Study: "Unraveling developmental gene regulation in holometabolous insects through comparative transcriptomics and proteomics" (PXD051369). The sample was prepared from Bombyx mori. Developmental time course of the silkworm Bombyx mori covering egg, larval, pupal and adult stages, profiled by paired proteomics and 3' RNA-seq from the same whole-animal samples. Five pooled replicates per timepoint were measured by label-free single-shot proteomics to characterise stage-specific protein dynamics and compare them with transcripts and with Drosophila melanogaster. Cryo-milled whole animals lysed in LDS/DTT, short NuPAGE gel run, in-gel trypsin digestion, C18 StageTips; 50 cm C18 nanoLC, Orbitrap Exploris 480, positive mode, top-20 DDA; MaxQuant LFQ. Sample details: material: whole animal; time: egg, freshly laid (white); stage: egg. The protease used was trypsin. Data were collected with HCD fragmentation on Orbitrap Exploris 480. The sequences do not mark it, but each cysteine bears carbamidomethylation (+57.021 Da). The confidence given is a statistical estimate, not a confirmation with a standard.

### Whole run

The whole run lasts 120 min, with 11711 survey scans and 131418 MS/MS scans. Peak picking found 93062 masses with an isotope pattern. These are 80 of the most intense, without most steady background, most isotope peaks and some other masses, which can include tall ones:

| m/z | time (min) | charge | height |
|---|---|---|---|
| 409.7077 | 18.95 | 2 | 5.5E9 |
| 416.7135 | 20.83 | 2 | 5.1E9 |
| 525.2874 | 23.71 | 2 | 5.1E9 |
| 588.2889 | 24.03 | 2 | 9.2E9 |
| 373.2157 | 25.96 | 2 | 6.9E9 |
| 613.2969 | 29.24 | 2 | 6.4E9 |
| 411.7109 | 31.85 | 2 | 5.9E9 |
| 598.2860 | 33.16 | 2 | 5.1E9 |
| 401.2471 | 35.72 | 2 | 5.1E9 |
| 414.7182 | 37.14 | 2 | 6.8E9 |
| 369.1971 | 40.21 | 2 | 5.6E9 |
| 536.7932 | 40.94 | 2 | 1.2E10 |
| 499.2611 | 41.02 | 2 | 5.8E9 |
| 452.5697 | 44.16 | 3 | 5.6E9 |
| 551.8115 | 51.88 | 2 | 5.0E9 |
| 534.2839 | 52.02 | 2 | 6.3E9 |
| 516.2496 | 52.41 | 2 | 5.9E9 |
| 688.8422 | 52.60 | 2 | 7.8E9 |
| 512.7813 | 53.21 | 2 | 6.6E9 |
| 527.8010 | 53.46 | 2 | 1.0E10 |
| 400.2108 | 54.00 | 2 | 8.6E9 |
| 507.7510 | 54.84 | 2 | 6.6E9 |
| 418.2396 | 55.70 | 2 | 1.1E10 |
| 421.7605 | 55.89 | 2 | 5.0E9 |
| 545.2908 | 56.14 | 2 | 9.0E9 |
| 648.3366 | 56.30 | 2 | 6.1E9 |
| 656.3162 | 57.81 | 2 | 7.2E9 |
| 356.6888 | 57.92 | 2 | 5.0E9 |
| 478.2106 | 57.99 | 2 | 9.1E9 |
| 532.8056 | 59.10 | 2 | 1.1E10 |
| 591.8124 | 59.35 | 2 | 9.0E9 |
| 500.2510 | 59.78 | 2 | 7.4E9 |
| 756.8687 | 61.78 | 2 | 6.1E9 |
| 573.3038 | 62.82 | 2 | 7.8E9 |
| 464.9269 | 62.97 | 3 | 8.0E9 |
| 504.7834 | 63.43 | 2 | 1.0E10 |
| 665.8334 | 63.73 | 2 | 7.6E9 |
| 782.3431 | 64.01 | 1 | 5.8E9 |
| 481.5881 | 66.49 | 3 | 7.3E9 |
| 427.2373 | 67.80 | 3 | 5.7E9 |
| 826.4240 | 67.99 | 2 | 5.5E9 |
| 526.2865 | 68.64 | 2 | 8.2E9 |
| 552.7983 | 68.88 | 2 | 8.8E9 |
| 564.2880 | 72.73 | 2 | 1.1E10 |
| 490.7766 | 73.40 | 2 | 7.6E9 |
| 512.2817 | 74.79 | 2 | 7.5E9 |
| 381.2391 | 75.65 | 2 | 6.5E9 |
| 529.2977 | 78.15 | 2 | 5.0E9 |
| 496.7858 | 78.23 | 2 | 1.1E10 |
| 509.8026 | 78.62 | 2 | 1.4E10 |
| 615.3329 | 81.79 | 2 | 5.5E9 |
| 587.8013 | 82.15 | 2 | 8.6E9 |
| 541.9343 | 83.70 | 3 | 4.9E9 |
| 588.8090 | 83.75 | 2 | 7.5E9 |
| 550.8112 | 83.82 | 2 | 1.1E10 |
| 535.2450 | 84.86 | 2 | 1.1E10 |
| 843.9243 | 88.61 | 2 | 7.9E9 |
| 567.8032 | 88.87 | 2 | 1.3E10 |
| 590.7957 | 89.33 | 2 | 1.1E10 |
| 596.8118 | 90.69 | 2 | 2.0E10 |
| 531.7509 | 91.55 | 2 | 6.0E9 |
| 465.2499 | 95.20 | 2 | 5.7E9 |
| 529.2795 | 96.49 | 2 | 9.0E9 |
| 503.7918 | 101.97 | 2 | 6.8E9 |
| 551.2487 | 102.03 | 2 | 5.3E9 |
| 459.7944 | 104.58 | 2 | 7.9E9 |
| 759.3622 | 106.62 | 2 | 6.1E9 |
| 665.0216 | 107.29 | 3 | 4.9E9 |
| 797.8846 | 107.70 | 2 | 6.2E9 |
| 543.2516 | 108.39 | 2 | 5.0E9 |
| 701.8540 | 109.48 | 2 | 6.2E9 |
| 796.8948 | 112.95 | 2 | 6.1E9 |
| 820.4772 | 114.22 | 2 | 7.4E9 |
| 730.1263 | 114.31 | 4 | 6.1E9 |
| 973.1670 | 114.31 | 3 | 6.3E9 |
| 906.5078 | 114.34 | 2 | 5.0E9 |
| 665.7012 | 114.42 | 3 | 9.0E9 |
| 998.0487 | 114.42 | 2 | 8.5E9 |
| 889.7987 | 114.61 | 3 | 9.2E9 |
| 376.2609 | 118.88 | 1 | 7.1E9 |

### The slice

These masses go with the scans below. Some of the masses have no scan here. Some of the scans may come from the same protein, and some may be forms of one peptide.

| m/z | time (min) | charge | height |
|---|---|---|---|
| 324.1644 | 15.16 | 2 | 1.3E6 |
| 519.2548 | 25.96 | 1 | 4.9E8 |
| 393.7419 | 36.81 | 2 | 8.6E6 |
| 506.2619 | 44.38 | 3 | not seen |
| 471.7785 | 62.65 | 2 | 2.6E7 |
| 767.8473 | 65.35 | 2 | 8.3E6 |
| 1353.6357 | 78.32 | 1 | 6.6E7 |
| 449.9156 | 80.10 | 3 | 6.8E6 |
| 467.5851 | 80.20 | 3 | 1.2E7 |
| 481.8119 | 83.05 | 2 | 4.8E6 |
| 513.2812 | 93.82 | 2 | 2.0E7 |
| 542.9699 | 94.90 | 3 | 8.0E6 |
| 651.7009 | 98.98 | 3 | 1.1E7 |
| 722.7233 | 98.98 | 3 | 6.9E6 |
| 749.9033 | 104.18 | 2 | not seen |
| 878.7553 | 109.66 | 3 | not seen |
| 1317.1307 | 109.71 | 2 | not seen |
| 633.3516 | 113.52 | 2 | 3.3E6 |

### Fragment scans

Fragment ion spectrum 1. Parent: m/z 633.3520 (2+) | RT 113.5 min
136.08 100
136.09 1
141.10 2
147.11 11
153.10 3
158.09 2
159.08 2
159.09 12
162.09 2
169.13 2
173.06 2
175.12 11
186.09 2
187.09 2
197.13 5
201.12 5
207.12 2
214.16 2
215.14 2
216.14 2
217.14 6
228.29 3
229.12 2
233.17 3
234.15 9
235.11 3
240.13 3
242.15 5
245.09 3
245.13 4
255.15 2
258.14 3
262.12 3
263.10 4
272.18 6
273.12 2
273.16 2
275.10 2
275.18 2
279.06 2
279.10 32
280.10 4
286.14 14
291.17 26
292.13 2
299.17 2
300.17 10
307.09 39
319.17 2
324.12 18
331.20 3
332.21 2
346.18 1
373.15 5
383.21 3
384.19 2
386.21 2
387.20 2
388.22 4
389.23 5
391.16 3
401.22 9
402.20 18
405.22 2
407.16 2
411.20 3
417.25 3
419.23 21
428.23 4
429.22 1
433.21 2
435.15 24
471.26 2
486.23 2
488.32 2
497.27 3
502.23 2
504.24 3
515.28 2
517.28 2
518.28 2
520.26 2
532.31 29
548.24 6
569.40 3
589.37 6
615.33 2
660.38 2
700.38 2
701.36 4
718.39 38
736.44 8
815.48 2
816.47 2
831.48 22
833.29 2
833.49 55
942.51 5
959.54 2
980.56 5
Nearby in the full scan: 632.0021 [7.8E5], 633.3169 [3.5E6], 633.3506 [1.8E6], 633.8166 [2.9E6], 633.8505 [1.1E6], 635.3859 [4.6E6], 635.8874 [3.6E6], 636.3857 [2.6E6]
Rank 1: GDLFPFTTVLR - 99%
Source protein: Guided entry of tail-anchored proteins factor 1 (101739305, A0A8R1WHC5)
Marked peaks:
y1+ 175.12
y4+ 488.32
y5+ 589.37
y6+ 736.44
y7+ 833.49
y7++ 417.25
y8+ 980.56
b2+ 173.06
b3+ 286.14
b4+ 433.21
y1-NH3+ 158.09
y7-H2O+ 815.48
y7-NH3+ 816.47
a3+ 258.14
a4+ 405.22

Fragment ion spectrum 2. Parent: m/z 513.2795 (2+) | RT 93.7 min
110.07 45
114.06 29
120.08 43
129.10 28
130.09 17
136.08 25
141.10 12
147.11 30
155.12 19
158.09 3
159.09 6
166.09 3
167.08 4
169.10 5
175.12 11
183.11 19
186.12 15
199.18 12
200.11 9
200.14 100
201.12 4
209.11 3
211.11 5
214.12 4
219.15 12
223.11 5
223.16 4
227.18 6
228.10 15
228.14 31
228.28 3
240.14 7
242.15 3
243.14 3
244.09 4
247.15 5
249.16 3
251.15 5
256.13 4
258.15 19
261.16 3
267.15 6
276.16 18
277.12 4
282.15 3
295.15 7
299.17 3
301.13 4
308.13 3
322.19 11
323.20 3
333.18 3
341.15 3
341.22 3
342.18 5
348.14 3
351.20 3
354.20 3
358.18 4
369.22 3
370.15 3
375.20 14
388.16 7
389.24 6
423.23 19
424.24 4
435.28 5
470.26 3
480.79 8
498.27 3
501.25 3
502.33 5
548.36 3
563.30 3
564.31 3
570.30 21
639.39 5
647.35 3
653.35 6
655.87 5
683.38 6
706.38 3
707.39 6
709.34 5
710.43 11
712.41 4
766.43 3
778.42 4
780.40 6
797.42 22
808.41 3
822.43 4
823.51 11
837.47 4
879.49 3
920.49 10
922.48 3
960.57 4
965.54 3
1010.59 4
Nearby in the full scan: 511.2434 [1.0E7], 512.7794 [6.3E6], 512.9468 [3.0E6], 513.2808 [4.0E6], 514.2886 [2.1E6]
Rank 1: NINIFFEK picked at isotope +1 - 99%
Source protein: Juvenile hormone binding protein (A0A8R2HU30)
Marked peaks:
y1+ 147.11
y2+ 276.16
y3+ 423.23
y4+ 570.30
y5+ 683.38
y6+ 797.42
b2+ 228.14
b3+ 342.18
y1-H2O+ 129.10
y1-NH3+ 130.09
y2-H2O+ 258.15
y6-NH3+ 780.40
b2-NH3+ 211.11
a2+ 200.14
internal INI 341.22
internal NIF 375.20
imm. F 120.08

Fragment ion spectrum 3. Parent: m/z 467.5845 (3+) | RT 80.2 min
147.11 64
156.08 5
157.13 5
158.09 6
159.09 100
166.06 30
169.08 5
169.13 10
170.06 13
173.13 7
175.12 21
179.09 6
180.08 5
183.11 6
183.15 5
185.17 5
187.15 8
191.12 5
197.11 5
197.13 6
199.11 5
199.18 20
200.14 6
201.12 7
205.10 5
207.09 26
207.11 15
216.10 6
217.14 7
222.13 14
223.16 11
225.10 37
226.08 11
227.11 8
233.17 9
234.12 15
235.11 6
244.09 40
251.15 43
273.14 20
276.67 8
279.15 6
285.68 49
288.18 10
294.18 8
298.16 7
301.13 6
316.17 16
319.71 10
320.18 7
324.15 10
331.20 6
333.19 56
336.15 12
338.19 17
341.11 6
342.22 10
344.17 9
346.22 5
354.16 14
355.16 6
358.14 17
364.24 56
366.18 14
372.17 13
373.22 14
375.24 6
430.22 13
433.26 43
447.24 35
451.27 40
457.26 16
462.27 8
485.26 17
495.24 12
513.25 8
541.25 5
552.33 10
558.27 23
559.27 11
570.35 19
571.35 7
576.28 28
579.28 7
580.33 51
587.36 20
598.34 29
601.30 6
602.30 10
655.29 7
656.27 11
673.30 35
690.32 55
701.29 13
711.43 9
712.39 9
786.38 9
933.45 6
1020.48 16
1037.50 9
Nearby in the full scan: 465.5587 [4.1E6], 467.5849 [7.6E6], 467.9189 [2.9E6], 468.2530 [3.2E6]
Rank 1: IIHSFLNENWK - 90%; IHISFLNENWK - 10%
Two adjacent residues could be the other way round.
Source protein: Juvenile hormone binding protein (A0A8R2HU30)
Marked peaks, assuming the first:
y1+ 147.11
y2+ 333.19
y3+ 447.24
y4+ 576.28
y5+ 690.32
b3+ 364.24
b4+ 451.27
b5+ 598.34
b6+ 711.43
y2-NH3+ 316.17
y3-NH3+ 430.22
y4-H2O+ 558.27
y5-NH3+ 673.30
y6-NH3+ 786.38
y7-NH3+ 933.45
y8-NH3+ 1020.48
y9-NH3++ 579.28
b3-H2O+ 346.22
b4-H2O+ 433.26
b5-H2O+ 580.33
a2+ 199.18
internal HS-CO 197.11
internal HS-H2O 207.09
internal SF-CO 207.11
internal NE-CO 216.10
internal IH-CO 223.16
internal HS 225.10
internal NE-H2O 226.08
internal SF 235.11
internal NE 244.09
internal IH 251.15
internal NW-CO 273.14
internal NW 301.13
internal IHS-H2O 320.18
internal IHS 338.19
internal HSF-H2O 354.16
internal NEN 358.14
internal HSF 372.17
internal IHSF 485.26
imm. W 159.09

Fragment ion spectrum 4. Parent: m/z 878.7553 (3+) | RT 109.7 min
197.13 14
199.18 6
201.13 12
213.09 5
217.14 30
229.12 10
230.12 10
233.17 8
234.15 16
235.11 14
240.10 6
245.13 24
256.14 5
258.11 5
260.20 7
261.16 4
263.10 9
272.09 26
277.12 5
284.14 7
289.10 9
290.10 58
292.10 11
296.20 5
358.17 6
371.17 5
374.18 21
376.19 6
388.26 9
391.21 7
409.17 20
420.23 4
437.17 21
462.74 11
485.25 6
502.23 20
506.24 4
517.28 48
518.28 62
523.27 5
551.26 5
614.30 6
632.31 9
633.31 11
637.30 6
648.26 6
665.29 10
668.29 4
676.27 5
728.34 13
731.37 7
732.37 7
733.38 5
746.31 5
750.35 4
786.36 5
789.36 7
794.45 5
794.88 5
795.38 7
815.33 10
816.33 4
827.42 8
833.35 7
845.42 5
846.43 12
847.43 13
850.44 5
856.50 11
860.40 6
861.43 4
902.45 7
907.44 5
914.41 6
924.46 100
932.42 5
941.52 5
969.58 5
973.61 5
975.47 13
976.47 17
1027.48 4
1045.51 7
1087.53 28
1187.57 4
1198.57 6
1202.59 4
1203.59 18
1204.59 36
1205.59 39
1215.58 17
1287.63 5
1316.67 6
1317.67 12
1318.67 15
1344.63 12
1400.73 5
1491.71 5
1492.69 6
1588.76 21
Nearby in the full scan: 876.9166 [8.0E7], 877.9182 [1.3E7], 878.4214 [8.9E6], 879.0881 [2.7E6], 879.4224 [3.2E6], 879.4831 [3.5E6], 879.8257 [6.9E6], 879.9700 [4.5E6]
Rank 1: VECQTQSVIPFEQYPVNEFYR picked at isotope +1 - 99%
Source protein: Cuticle protein (101737341, A0A8R2APN8)
Marked peaks:
y3+ 485.25
y4+ 614.30
y5+ 728.34
y6+ 827.42
y7+ 924.46
y7++ 462.74
y8+ 1087.53
y9+ 1215.58
y10+ 1344.63
y11+ 1491.71
y12+ 1588.76
y12++ 794.88
b2+ 229.12
b7+ 833.35
b8+ 932.42
b9+ 1045.51
y7-NH3+ 907.44
b7-H2O+ 815.33
b7-NH3+ 816.33
b8-H2O+ 914.41
a2+ 201.13
internal PFE 374.18
internal PFEQ 502.23
internal PVNEFY 750.35
y12++ iso1 795.38

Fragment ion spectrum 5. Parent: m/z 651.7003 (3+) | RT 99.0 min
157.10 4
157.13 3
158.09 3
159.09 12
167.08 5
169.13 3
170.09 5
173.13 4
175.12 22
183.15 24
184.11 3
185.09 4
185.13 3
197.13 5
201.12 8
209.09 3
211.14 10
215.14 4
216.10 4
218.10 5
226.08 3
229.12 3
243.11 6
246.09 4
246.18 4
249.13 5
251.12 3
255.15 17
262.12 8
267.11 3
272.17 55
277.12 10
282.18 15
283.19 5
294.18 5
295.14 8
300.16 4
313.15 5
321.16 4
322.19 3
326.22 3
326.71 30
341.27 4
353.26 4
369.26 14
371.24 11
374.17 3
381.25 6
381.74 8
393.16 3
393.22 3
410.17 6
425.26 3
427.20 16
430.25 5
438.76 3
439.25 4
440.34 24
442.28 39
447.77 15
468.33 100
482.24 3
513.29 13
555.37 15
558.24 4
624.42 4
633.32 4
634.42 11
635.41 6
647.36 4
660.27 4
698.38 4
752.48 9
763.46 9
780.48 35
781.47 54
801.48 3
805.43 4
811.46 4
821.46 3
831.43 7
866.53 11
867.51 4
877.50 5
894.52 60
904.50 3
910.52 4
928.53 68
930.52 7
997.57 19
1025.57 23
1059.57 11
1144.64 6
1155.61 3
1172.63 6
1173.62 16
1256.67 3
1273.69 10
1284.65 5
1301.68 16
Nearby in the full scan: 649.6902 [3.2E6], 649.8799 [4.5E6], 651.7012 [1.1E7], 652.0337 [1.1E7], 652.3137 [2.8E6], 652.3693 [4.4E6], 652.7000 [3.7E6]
Rank 1: RVIVPSQNMFEPIAVPR - 99%
Source protein: Cuticle protein (101737341, A0A8R2APN8)
Marked peaks:
y1+ 175.12
y2+ 272.17
y3+ 371.24
y4+ 442.28
y5+ 555.37
y7+ 781.47
y8+ 928.53
y9+ 1059.57
y10+ 1173.62
b3+ 369.26
b4+ 468.33
b5++ 283.19
b6++ 326.71
b7+ 780.48
b8+ 894.52
b8++ 447.77
b9+ 1025.57
b9++ 513.29
b10+ 1172.63
b11+ 1301.68
y1-NH3+ 158.09
y2-NH3+ 255.15
y4-NH3+ 425.26
y8-H2O+ 910.52
b7-NH3+ 763.46
b7-H2O++ 381.74
b8-NH3+ 877.50
b8-H2O++ 438.76
b8-NH3++ 439.25
b10-NH3+ 1155.61
b11-NH3+ 1284.65
a3+ 341.27
a4+ 440.34
a7+ 752.48
a8+ 866.53
a9+ 997.57
a10+ 1144.64
internal IA-CO 157.13
internal PS-H2O 167.08
internal VP-CO 169.13
internal PI-CO 183.15
internal PS 185.09
internal IA 185.13
internal VP 197.13
internal PI 211.14
internal SQ 216.10
internal NM-CO 218.10
internal QN 243.11
internal NM 246.09
internal FE-CO 249.13
internal FE 277.12
internal PIA 282.18
internal PSQ-H2O 295.14
internal PSQ 313.15
internal PIAV 381.25
internal NMF 393.16
internal PSQN 427.20
internal PSQNM 558.24

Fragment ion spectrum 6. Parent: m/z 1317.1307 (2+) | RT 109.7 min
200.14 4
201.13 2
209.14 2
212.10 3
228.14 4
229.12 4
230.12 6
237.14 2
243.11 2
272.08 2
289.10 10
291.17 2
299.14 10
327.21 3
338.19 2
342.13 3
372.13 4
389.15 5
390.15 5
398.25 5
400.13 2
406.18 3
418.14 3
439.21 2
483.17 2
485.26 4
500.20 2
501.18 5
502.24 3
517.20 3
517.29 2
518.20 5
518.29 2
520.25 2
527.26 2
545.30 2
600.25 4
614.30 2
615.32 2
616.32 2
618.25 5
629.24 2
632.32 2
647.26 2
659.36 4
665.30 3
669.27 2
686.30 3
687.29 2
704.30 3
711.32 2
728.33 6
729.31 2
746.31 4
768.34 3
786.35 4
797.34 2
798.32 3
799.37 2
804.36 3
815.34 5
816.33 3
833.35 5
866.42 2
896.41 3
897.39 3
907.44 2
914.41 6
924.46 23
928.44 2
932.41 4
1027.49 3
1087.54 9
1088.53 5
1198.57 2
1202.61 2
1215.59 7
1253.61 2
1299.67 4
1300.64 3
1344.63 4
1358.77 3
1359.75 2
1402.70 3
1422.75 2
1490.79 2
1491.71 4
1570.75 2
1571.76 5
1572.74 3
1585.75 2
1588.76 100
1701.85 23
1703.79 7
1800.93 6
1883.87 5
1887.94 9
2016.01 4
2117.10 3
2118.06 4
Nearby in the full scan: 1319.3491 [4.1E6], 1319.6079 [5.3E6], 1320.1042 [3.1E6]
Rank 1: VECQTQSVIPFEQYPVNEFYR - 99%
Source protein: Cuticle protein (101737341, A0A8R2APN8)
Marked peaks:
y2+ 338.19
y3+ 485.26
y4+ 614.30
y5+ 728.33
y7+ 924.46
y8+ 1087.54
y9+ 1215.59
y10+ 1344.63
y11+ 1491.71
y12+ 1588.76
y13+ 1701.85
y14+ 1800.93
y15+ 1887.94
y16+ 2016.01
b2+ 229.12
b3+ 389.15
b5+ 618.25
b6+ 746.31
b7+ 833.35
b8+ 932.41
y5-NH3+ 711.32
y7-NH3+ 907.44
y9-NH3+ 1198.57
y12-H2O+ 1570.75
y12-NH3+ 1571.76
y12-NH3++ 786.35
b5-H2O+ 600.25
b7-H2O+ 815.34
b7-NH3+ 816.33
b8-H2O+ 914.41
b9-H2O+ 1027.49
a2+ 201.13
internal QT-H2O 212.10
internal QT 230.12
internal CQ 289.10
internal CQT-H2O 372.13
internal CQT 390.15
internal PFEQY 665.30

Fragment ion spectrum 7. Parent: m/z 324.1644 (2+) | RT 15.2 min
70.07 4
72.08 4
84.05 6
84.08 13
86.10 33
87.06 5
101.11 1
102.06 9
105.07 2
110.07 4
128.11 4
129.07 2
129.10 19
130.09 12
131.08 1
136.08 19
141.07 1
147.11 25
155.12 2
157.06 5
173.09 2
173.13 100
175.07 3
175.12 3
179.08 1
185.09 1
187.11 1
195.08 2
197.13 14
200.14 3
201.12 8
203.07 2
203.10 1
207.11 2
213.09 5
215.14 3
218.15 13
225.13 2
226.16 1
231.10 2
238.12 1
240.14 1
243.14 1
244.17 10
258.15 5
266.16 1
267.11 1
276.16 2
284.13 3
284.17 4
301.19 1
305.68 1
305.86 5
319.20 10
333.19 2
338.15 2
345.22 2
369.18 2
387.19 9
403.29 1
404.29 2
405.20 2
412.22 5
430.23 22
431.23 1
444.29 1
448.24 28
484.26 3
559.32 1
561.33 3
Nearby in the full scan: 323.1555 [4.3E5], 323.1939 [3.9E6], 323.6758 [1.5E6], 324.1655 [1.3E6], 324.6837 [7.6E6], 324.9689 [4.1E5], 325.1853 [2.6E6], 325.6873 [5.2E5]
Rank 1: unassigned

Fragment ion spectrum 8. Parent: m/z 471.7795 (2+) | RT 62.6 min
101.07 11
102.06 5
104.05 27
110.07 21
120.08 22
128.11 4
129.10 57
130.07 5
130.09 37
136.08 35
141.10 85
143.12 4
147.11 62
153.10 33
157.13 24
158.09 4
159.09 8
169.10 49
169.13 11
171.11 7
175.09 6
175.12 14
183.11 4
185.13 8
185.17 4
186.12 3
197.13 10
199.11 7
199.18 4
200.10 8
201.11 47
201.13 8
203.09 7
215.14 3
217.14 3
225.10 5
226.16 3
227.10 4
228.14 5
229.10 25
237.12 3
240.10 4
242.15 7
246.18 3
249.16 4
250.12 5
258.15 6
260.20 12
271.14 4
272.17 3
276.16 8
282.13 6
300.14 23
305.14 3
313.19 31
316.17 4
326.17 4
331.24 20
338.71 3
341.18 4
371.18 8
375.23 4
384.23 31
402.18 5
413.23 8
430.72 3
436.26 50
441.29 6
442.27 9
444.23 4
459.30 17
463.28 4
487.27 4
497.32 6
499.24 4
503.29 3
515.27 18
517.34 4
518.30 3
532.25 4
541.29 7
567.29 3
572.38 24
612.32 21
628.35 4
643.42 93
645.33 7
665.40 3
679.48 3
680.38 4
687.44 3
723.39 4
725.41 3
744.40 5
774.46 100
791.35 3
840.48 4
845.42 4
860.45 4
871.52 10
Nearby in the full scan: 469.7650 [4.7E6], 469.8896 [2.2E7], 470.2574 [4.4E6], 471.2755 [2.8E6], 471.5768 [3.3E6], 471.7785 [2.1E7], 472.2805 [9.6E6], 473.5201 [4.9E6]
Rank 1: APMAIQAIK - 99%
Source protein: Cuticle protein (101737341, A0A8R2APN8)
Marked peaks:
y1+ 147.11
y2+ 260.20
y3+ 331.24
y4+ 459.30
y5+ 572.38
y6+ 643.42
y7+ 774.46
y8+ 871.52
y8++ 436.26
b2+ 169.10
b3+ 300.14
b4+ 371.18
b6+ 612.32
y1-H2O+ 129.10
y1-NH3+ 130.09
y4-H2O+ 441.29
y4-NH3+ 442.27
b3-H2O+ 282.13
a2+ 141.10
internal AI-CO 157.13
internal MA-CO 175.09
internal AI 185.13
internal QA 200.10
internal PM-CO 201.11
internal MA 203.09
internal PM 229.10
internal IQ 242.15
internal AIQ 313.19
internal MAI 316.17
internal AIQA 384.23
internal PMAI 413.23
internal MAIQ 444.23
internal PMAIQ 541.29
imm. Q 101.07
imm. M 104.05

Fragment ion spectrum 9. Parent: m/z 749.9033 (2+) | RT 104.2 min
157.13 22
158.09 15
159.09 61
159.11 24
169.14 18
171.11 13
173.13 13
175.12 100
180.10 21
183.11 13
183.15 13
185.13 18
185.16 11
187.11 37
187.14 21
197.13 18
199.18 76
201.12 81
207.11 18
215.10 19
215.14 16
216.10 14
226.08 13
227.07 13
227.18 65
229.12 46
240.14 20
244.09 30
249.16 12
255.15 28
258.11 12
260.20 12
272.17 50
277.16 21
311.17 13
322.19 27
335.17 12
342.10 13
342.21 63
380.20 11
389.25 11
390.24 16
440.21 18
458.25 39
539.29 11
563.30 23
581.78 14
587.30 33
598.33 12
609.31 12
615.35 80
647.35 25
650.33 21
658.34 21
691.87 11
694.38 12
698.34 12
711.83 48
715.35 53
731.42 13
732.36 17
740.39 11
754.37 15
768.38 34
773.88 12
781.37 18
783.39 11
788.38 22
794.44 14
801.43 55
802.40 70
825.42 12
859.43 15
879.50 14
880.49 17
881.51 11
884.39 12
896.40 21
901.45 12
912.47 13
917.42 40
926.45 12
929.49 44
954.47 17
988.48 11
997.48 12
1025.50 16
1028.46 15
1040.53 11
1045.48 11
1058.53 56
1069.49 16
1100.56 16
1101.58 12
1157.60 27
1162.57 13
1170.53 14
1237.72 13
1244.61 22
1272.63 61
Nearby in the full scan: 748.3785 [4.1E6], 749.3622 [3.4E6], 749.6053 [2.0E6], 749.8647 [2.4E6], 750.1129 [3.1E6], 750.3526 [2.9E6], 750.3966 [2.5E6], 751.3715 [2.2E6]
Rank 1: LLDVEQWPETLR - 99%
Source protein: Protein unc-45 homolog B (A0A8R2AMH2)
Marked peaks:
y1+ 175.12
y3+ 389.25
y5+ 615.35
y6+ 801.43
y7+ 929.49
y8+ 1058.53
y9+ 1157.60
y10+ 1272.63
b2+ 227.18
b3+ 342.21
y1-NH3+ 158.09
y5-NH3+ 598.33
y7-NH3+ 912.47
a2+ 199.18
imm. W 159.09

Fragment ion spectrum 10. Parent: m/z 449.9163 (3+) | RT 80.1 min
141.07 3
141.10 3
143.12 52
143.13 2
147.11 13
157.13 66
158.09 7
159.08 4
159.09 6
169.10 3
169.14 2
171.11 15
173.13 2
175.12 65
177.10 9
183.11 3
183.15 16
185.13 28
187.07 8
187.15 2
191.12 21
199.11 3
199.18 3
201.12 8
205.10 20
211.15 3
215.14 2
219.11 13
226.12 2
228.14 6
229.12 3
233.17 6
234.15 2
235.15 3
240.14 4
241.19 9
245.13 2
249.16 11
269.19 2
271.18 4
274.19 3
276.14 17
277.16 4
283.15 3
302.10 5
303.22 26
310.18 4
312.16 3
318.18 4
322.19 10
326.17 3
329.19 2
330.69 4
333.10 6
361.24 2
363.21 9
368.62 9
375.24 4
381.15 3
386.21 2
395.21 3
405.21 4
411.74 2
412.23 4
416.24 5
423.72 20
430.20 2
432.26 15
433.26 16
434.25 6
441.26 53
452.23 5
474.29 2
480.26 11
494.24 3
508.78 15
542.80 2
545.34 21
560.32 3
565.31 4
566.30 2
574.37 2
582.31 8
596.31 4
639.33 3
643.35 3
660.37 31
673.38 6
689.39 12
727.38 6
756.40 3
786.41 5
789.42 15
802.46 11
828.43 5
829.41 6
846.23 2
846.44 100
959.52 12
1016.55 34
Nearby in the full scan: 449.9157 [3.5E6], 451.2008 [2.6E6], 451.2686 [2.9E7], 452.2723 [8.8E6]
Rank 1: LAFGLGEDIEKR - 99%
Source protein: Protein unc-45 homolog B (A0A8R2AMH2)
Marked peaks:
y1+ 175.12
y2+ 303.22
y3+ 432.26
y4+ 545.34
y5+ 660.37
y5++ 330.69
y6+ 789.42
y6++ 395.21
y7+ 846.44
y7++ 423.72
y8+ 959.52
y8++ 480.26
y9+ 1016.55
y9++ 508.78
y10++ 582.31
b2+ 185.13
y1-NH3+ 158.09
y5-NH3+ 643.35
y6-H2O++ 386.21
y7-H2O+ 828.43
y7-NH3+ 829.41
a2+ 157.13
internal GL-CO 143.12
internal GE-CO 159.08
internal GL 171.11
internal FG-CO 177.10
internal GE 187.07
internal AF-CO 191.12
internal DI-CO 201.12
internal FG 205.10
internal AF 219.11
internal GLG 228.14
internal DI 229.12
internal AFG 276.14
internal GED 302.10
internal FGL 318.18

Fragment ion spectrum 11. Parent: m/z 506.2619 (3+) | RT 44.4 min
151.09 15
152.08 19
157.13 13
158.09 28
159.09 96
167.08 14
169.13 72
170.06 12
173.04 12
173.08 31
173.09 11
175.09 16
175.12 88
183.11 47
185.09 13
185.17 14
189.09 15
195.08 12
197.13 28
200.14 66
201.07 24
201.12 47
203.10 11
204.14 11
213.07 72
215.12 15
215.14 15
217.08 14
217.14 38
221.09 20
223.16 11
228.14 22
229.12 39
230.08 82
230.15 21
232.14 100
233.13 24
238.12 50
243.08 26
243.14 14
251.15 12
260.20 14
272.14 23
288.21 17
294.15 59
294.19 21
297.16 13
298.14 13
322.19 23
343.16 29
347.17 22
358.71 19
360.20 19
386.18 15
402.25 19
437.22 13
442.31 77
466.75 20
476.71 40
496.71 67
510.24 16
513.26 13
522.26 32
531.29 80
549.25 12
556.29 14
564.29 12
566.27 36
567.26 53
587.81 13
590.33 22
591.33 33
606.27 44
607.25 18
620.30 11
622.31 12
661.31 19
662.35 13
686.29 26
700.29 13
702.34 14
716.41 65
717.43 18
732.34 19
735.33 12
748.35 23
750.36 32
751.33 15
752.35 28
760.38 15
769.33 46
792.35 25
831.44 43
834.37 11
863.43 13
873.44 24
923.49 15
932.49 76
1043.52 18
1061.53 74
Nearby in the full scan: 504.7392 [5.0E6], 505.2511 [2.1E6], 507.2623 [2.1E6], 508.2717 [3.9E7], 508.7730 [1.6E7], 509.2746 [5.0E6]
Rank 1: LDNIETDGKENIR - 99%
Source protein: BAG domain-containing protein Samui (Samui, Q9BLJ6)
Marked peaks:
y1+ 175.12
y2+ 288.21
y3+ 402.25
y4+ 531.29
y6+ 716.41
y6++ 358.71
y7+ 831.44
y8+ 932.49
y8++ 466.75
y9+ 1061.53
y10++ 587.81
y12++ 702.34
b2+ 229.12
b3+ 343.16
y1-NH3+ 158.09
y9-H2O+ 1043.52
y9-H2O++ 522.26
a2+ 201.12

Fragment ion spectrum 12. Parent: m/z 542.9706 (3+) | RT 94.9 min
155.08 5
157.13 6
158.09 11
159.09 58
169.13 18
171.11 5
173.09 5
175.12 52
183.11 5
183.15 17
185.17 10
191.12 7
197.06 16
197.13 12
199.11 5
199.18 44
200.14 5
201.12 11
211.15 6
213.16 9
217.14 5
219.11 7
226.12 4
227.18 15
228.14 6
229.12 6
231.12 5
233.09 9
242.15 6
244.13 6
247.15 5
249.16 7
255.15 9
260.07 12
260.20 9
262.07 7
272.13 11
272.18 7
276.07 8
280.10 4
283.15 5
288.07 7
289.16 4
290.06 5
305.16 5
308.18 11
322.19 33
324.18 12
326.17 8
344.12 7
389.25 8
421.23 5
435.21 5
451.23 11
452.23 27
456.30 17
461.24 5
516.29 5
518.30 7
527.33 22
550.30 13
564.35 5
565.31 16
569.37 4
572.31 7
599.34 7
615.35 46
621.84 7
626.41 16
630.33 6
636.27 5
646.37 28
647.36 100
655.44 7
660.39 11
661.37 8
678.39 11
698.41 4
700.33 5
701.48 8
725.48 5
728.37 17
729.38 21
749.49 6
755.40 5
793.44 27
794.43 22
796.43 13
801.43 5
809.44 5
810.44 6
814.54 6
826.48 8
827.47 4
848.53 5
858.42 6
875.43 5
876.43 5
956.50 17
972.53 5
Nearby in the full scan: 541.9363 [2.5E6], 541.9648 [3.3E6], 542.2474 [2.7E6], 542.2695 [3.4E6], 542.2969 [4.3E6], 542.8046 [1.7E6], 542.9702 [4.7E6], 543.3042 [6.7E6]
Relative to scan 9, the neutral mass is about 128.10 Da heavier. Shared peaks include that scan's y1+, y3+, y5+ and y6+.
Rank 1: KLLDVEQWPETLR - 90%
Source protein: Protein unc-45 homolog B (A0A8R2AMH2)
Marked peaks:
y1+ 175.12
y3+ 389.25
y4+ 518.30
y5+ 615.35
y5++ 308.18
y6+ 801.43
b5+ 569.37
b6+ 698.41
b7+ 826.48
y1-NH3+ 158.09
b3-H2O++ 169.13
b7-NH3+ 809.44
imm. W 159.09

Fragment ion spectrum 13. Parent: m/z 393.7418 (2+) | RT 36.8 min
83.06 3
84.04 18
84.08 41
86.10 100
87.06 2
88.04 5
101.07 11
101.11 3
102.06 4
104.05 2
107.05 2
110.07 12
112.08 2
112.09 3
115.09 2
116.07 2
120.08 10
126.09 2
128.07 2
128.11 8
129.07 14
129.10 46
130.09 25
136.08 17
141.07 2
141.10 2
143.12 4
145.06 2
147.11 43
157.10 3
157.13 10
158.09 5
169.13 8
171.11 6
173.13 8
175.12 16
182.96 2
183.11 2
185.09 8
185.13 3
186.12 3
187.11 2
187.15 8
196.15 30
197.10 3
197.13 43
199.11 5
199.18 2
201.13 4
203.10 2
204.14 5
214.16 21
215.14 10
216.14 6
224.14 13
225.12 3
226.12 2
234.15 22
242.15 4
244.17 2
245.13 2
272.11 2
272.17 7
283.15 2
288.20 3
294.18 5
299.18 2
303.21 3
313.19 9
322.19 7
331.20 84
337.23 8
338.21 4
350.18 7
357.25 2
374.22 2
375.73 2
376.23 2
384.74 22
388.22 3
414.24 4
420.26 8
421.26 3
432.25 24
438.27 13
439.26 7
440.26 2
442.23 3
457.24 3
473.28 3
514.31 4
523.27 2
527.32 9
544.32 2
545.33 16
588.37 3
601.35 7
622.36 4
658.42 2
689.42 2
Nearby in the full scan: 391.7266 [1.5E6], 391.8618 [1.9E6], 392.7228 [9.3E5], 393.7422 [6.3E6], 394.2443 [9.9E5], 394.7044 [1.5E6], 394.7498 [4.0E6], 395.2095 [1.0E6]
Rank 1: QILTPSK - 99%
Source protein: Cuticle protein (101737341, A0A8R2APN8)
Marked peaks:
y1+ 147.11
y2+ 234.15
y3+ 331.20
y4+ 432.25
y5+ 545.33
y6+ 658.42
b2+ 242.15
y1-H2O+ 129.10
y1-NH3+ 130.09
y2-H2O+ 216.14
y3-H2O+ 313.19
y4-H2O+ 414.24
y5-H2O+ 527.32
b2-H2O+ 224.14
b2-NH3+ 225.12
b3-H2O+ 337.23
b3-NH3+ 338.21
b4-H2O+ 438.27
b6-H2O+ 622.36
a1+ 101.07
a2+ 214.16
prec-H2O++ 384.74
internal PS-CO 157.10
internal TP-CO 171.11
internal PS 185.09
internal LT-CO 187.15
internal LT-H2O 197.13
internal TP 199.11
internal LT 215.14
imm. Q-NH3 84.04
imm. K-NH3 84.08
imm. L/I 86.10
imm. K 101.11

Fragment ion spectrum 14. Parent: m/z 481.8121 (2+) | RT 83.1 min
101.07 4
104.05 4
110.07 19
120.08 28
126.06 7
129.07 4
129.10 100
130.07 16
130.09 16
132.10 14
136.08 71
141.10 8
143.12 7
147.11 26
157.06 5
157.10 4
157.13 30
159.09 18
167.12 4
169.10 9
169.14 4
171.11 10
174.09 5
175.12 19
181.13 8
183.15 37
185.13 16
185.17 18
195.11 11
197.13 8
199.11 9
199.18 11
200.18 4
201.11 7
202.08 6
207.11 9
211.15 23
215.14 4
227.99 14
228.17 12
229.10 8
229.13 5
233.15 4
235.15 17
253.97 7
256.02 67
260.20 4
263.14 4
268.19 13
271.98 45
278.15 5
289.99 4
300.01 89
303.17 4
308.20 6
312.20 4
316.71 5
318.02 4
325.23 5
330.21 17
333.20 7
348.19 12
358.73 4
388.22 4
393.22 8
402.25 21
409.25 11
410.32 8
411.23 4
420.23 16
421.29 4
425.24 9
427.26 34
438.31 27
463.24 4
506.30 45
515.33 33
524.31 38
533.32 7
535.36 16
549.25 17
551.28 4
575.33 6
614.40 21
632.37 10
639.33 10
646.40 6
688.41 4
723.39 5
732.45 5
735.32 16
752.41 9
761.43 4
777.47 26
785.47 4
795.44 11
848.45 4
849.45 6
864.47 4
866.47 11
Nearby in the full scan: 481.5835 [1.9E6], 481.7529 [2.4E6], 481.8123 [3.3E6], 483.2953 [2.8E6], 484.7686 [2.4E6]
Rank 1: KVPIPPPTL picked at isotope +1 - 99%
Source protein: Cuticle protein (101737341, A0A8R2APN8)
Marked peaks:
y1+ 132.10
y2+ 233.15
y3+ 330.21
y4+ 427.26
y5+ 524.31
b2+ 228.17
b3+ 325.23
b4+ 438.31
b5+ 535.36
b5++ 268.19
b6++ 316.71
y2-H2O+ 215.14
y3-H2O+ 312.20
y4-H2O+ 409.25
y5-H2O+ 506.30
b2-NH3+ 211.15
b3-NH3+ 308.20
b4-NH3+ 421.29
b6-H2O+ 614.40
a2+ 200.18
a4+ 410.32

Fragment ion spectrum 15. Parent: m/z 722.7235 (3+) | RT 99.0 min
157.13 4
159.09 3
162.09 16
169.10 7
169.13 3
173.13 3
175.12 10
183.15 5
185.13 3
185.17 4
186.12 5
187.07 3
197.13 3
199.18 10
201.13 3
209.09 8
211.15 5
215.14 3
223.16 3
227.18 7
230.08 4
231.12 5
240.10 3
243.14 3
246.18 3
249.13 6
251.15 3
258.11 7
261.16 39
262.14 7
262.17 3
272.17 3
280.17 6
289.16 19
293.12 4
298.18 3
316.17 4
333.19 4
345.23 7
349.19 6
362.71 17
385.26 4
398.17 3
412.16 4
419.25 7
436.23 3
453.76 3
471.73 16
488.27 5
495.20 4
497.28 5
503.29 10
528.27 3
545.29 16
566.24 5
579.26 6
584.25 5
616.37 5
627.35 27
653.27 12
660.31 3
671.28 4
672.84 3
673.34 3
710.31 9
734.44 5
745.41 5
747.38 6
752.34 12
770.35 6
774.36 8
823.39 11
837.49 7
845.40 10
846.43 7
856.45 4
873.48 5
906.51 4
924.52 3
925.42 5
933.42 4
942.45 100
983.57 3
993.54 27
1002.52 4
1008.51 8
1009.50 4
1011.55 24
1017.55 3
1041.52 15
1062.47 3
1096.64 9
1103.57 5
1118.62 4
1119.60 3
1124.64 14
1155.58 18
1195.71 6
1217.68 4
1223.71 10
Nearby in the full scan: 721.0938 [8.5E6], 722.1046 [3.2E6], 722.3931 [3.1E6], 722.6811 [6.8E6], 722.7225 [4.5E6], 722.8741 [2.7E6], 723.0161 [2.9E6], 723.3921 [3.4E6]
Rank 1: EREIVPLSSIVPANDCPIR picked at isotope +1 - 99%
Source protein: Cuticle protein (101737341, A0A8R2APN8)
Marked peaks:
y1+ 175.12
y3+ 385.26
y4+ 545.29
y6+ 774.36
y7+ 845.40
y8+ 942.45
y8++ 471.73
y9+ 1041.52
b5+ 627.35
b6++ 362.71
b7+ 837.49
b7++ 419.25
b8+ 924.52
b9+ 1011.55
b10+ 1124.64
b11+ 1223.71
b3-NH3+ 398.17
b8-H2O+ 906.51
b8-H2O++ 453.76
b9-H2O+ 993.54
b9-H2O++ 497.28
a10+ 1096.64
a11+ 1195.71
internal PA 169.10
internal VP-CO 169.13
internal LS-CO 173.13
internal PL-CO 183.15
internal VP 197.13
internal LS 201.13
internal PL 211.15
internal EI-CO 215.14
internal EI 243.14
internal PLS-H2O 280.17
internal PLS 298.18

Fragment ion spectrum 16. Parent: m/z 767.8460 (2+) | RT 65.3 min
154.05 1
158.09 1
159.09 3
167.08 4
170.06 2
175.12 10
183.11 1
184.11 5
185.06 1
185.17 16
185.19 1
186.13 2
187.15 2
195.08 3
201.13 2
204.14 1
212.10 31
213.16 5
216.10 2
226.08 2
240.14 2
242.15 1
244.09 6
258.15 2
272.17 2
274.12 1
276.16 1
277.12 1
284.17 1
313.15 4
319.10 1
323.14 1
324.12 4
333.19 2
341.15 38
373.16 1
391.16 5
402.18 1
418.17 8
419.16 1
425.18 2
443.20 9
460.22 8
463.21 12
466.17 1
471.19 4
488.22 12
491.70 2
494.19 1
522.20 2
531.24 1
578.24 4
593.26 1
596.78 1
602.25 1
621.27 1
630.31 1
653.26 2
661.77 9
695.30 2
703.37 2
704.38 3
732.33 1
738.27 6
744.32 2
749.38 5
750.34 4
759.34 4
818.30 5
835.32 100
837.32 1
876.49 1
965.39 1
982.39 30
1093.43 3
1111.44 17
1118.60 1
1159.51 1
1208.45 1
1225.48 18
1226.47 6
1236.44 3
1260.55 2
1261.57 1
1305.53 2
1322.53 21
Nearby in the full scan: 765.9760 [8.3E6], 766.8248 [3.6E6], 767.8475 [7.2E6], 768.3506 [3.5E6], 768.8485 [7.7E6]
Rank 1: VLPNEFPCDCQR - 99%
Source protein: Cuticle protein (101737341, A0A8R2APN8)
Marked peaks:
y1+ 175.12
y3+ 463.21
y4+ 578.24
y5+ 738.27
y6+ 835.32
y6++ 418.17
y7+ 982.39
y7++ 491.70
y8+ 1111.44
y9+ 1225.48
y10+ 1322.53
y10++ 661.77
b2+ 213.16
y1-NH3+ 158.09
y6-NH3+ 818.30
y8-H2O+ 1093.43
y9-NH3+ 1208.45
y10-NH3++ 653.26
a2+ 185.17
internal PN-CO 184.11
internal PN 212.10
internal NE-CO 216.10
internal NE-H2O 226.08
internal NE 244.09
internal EF 277.12
internal PNE-H2O 323.14
internal PNE 341.15
internal NEF 391.16
internal PNEF 488.22

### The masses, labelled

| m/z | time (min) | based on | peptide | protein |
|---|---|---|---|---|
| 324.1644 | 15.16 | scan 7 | unknown | - |
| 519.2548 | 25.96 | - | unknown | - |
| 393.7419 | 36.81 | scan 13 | QILTPSK | Cuticle protein (A0A8R2APN8) |
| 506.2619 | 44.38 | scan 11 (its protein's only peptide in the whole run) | LDNIETDGKENIR | Samui (rests on one peptide) |
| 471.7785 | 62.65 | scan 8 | APMAIQAIK | Cuticle protein (A0A8R2APN8) |
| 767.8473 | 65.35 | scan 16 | VLPNEFPCDCQR | Cuticle protein (A0A8R2APN8) |
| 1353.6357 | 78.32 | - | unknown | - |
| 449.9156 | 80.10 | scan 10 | LAFGLGEDIEKR | Protein unc-45 homolog B (A0A8R2AMH2) |
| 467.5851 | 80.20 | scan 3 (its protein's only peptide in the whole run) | IIHSFLNENWK | Juvenile hormone binding protein (A0A8R2HU30) (rests on one peptide) |
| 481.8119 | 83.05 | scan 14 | KVPIPPPTL picked at isotope +1 | Cuticle protein (A0A8R2APN8) |
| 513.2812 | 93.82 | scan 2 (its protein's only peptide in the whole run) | NINIFFEK picked at isotope +1 | Juvenile hormone binding protein (A0A8R2HU30) (rests on one peptide) |
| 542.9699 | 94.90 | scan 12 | KLLDVEQWPETLR | Protein unc-45 homolog B (A0A8R2AMH2) |
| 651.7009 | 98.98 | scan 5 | RVIVPSQNMFEPIAVPR | Cuticle protein (A0A8R2APN8) |
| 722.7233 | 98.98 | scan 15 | EREIVPLSSIVPANDCPIR picked at isotope +1 | Cuticle protein (A0A8R2APN8) |
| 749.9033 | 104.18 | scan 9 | LLDVEQWPETLR | Protein unc-45 homolog B (A0A8R2AMH2) |
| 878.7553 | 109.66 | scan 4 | VECQTQSVIPFEQYPVNEFYR picked at isotope +1 | Cuticle protein (A0A8R2APN8) |
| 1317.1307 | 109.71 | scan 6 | VECQTQSVIPFEQYPVNEFYR | Cuticle protein (A0A8R2APN8) |
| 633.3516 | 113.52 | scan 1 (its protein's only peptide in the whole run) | GDLFPFTTVLR | Guided entry of tail-anchored proteins factor 1 (A0A8R1WHC5) (rests on one peptide) |

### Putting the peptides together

- Scans 2 and 3: 2 peptides of Juvenile hormone binding protein (A0A8R2HU30). These scans cover residues 193-203 and 224-231 of its 240 residues.
- Scans 4, 5, 6, 8, 13, 14, 15 and 16: 7 peptides of Cuticle protein (101737341, A0A8R2APN8). These scans cover residues 35-50, 70-105, 120-131, 138-158 and 212-220 of its 220 residues.
- Scans 9, 10 and 12: 3 peptides of Protein unc-45 homolog B (A0A8R2AMH2). These scans cover residues 146-157 and 834-846 of its 923 residues.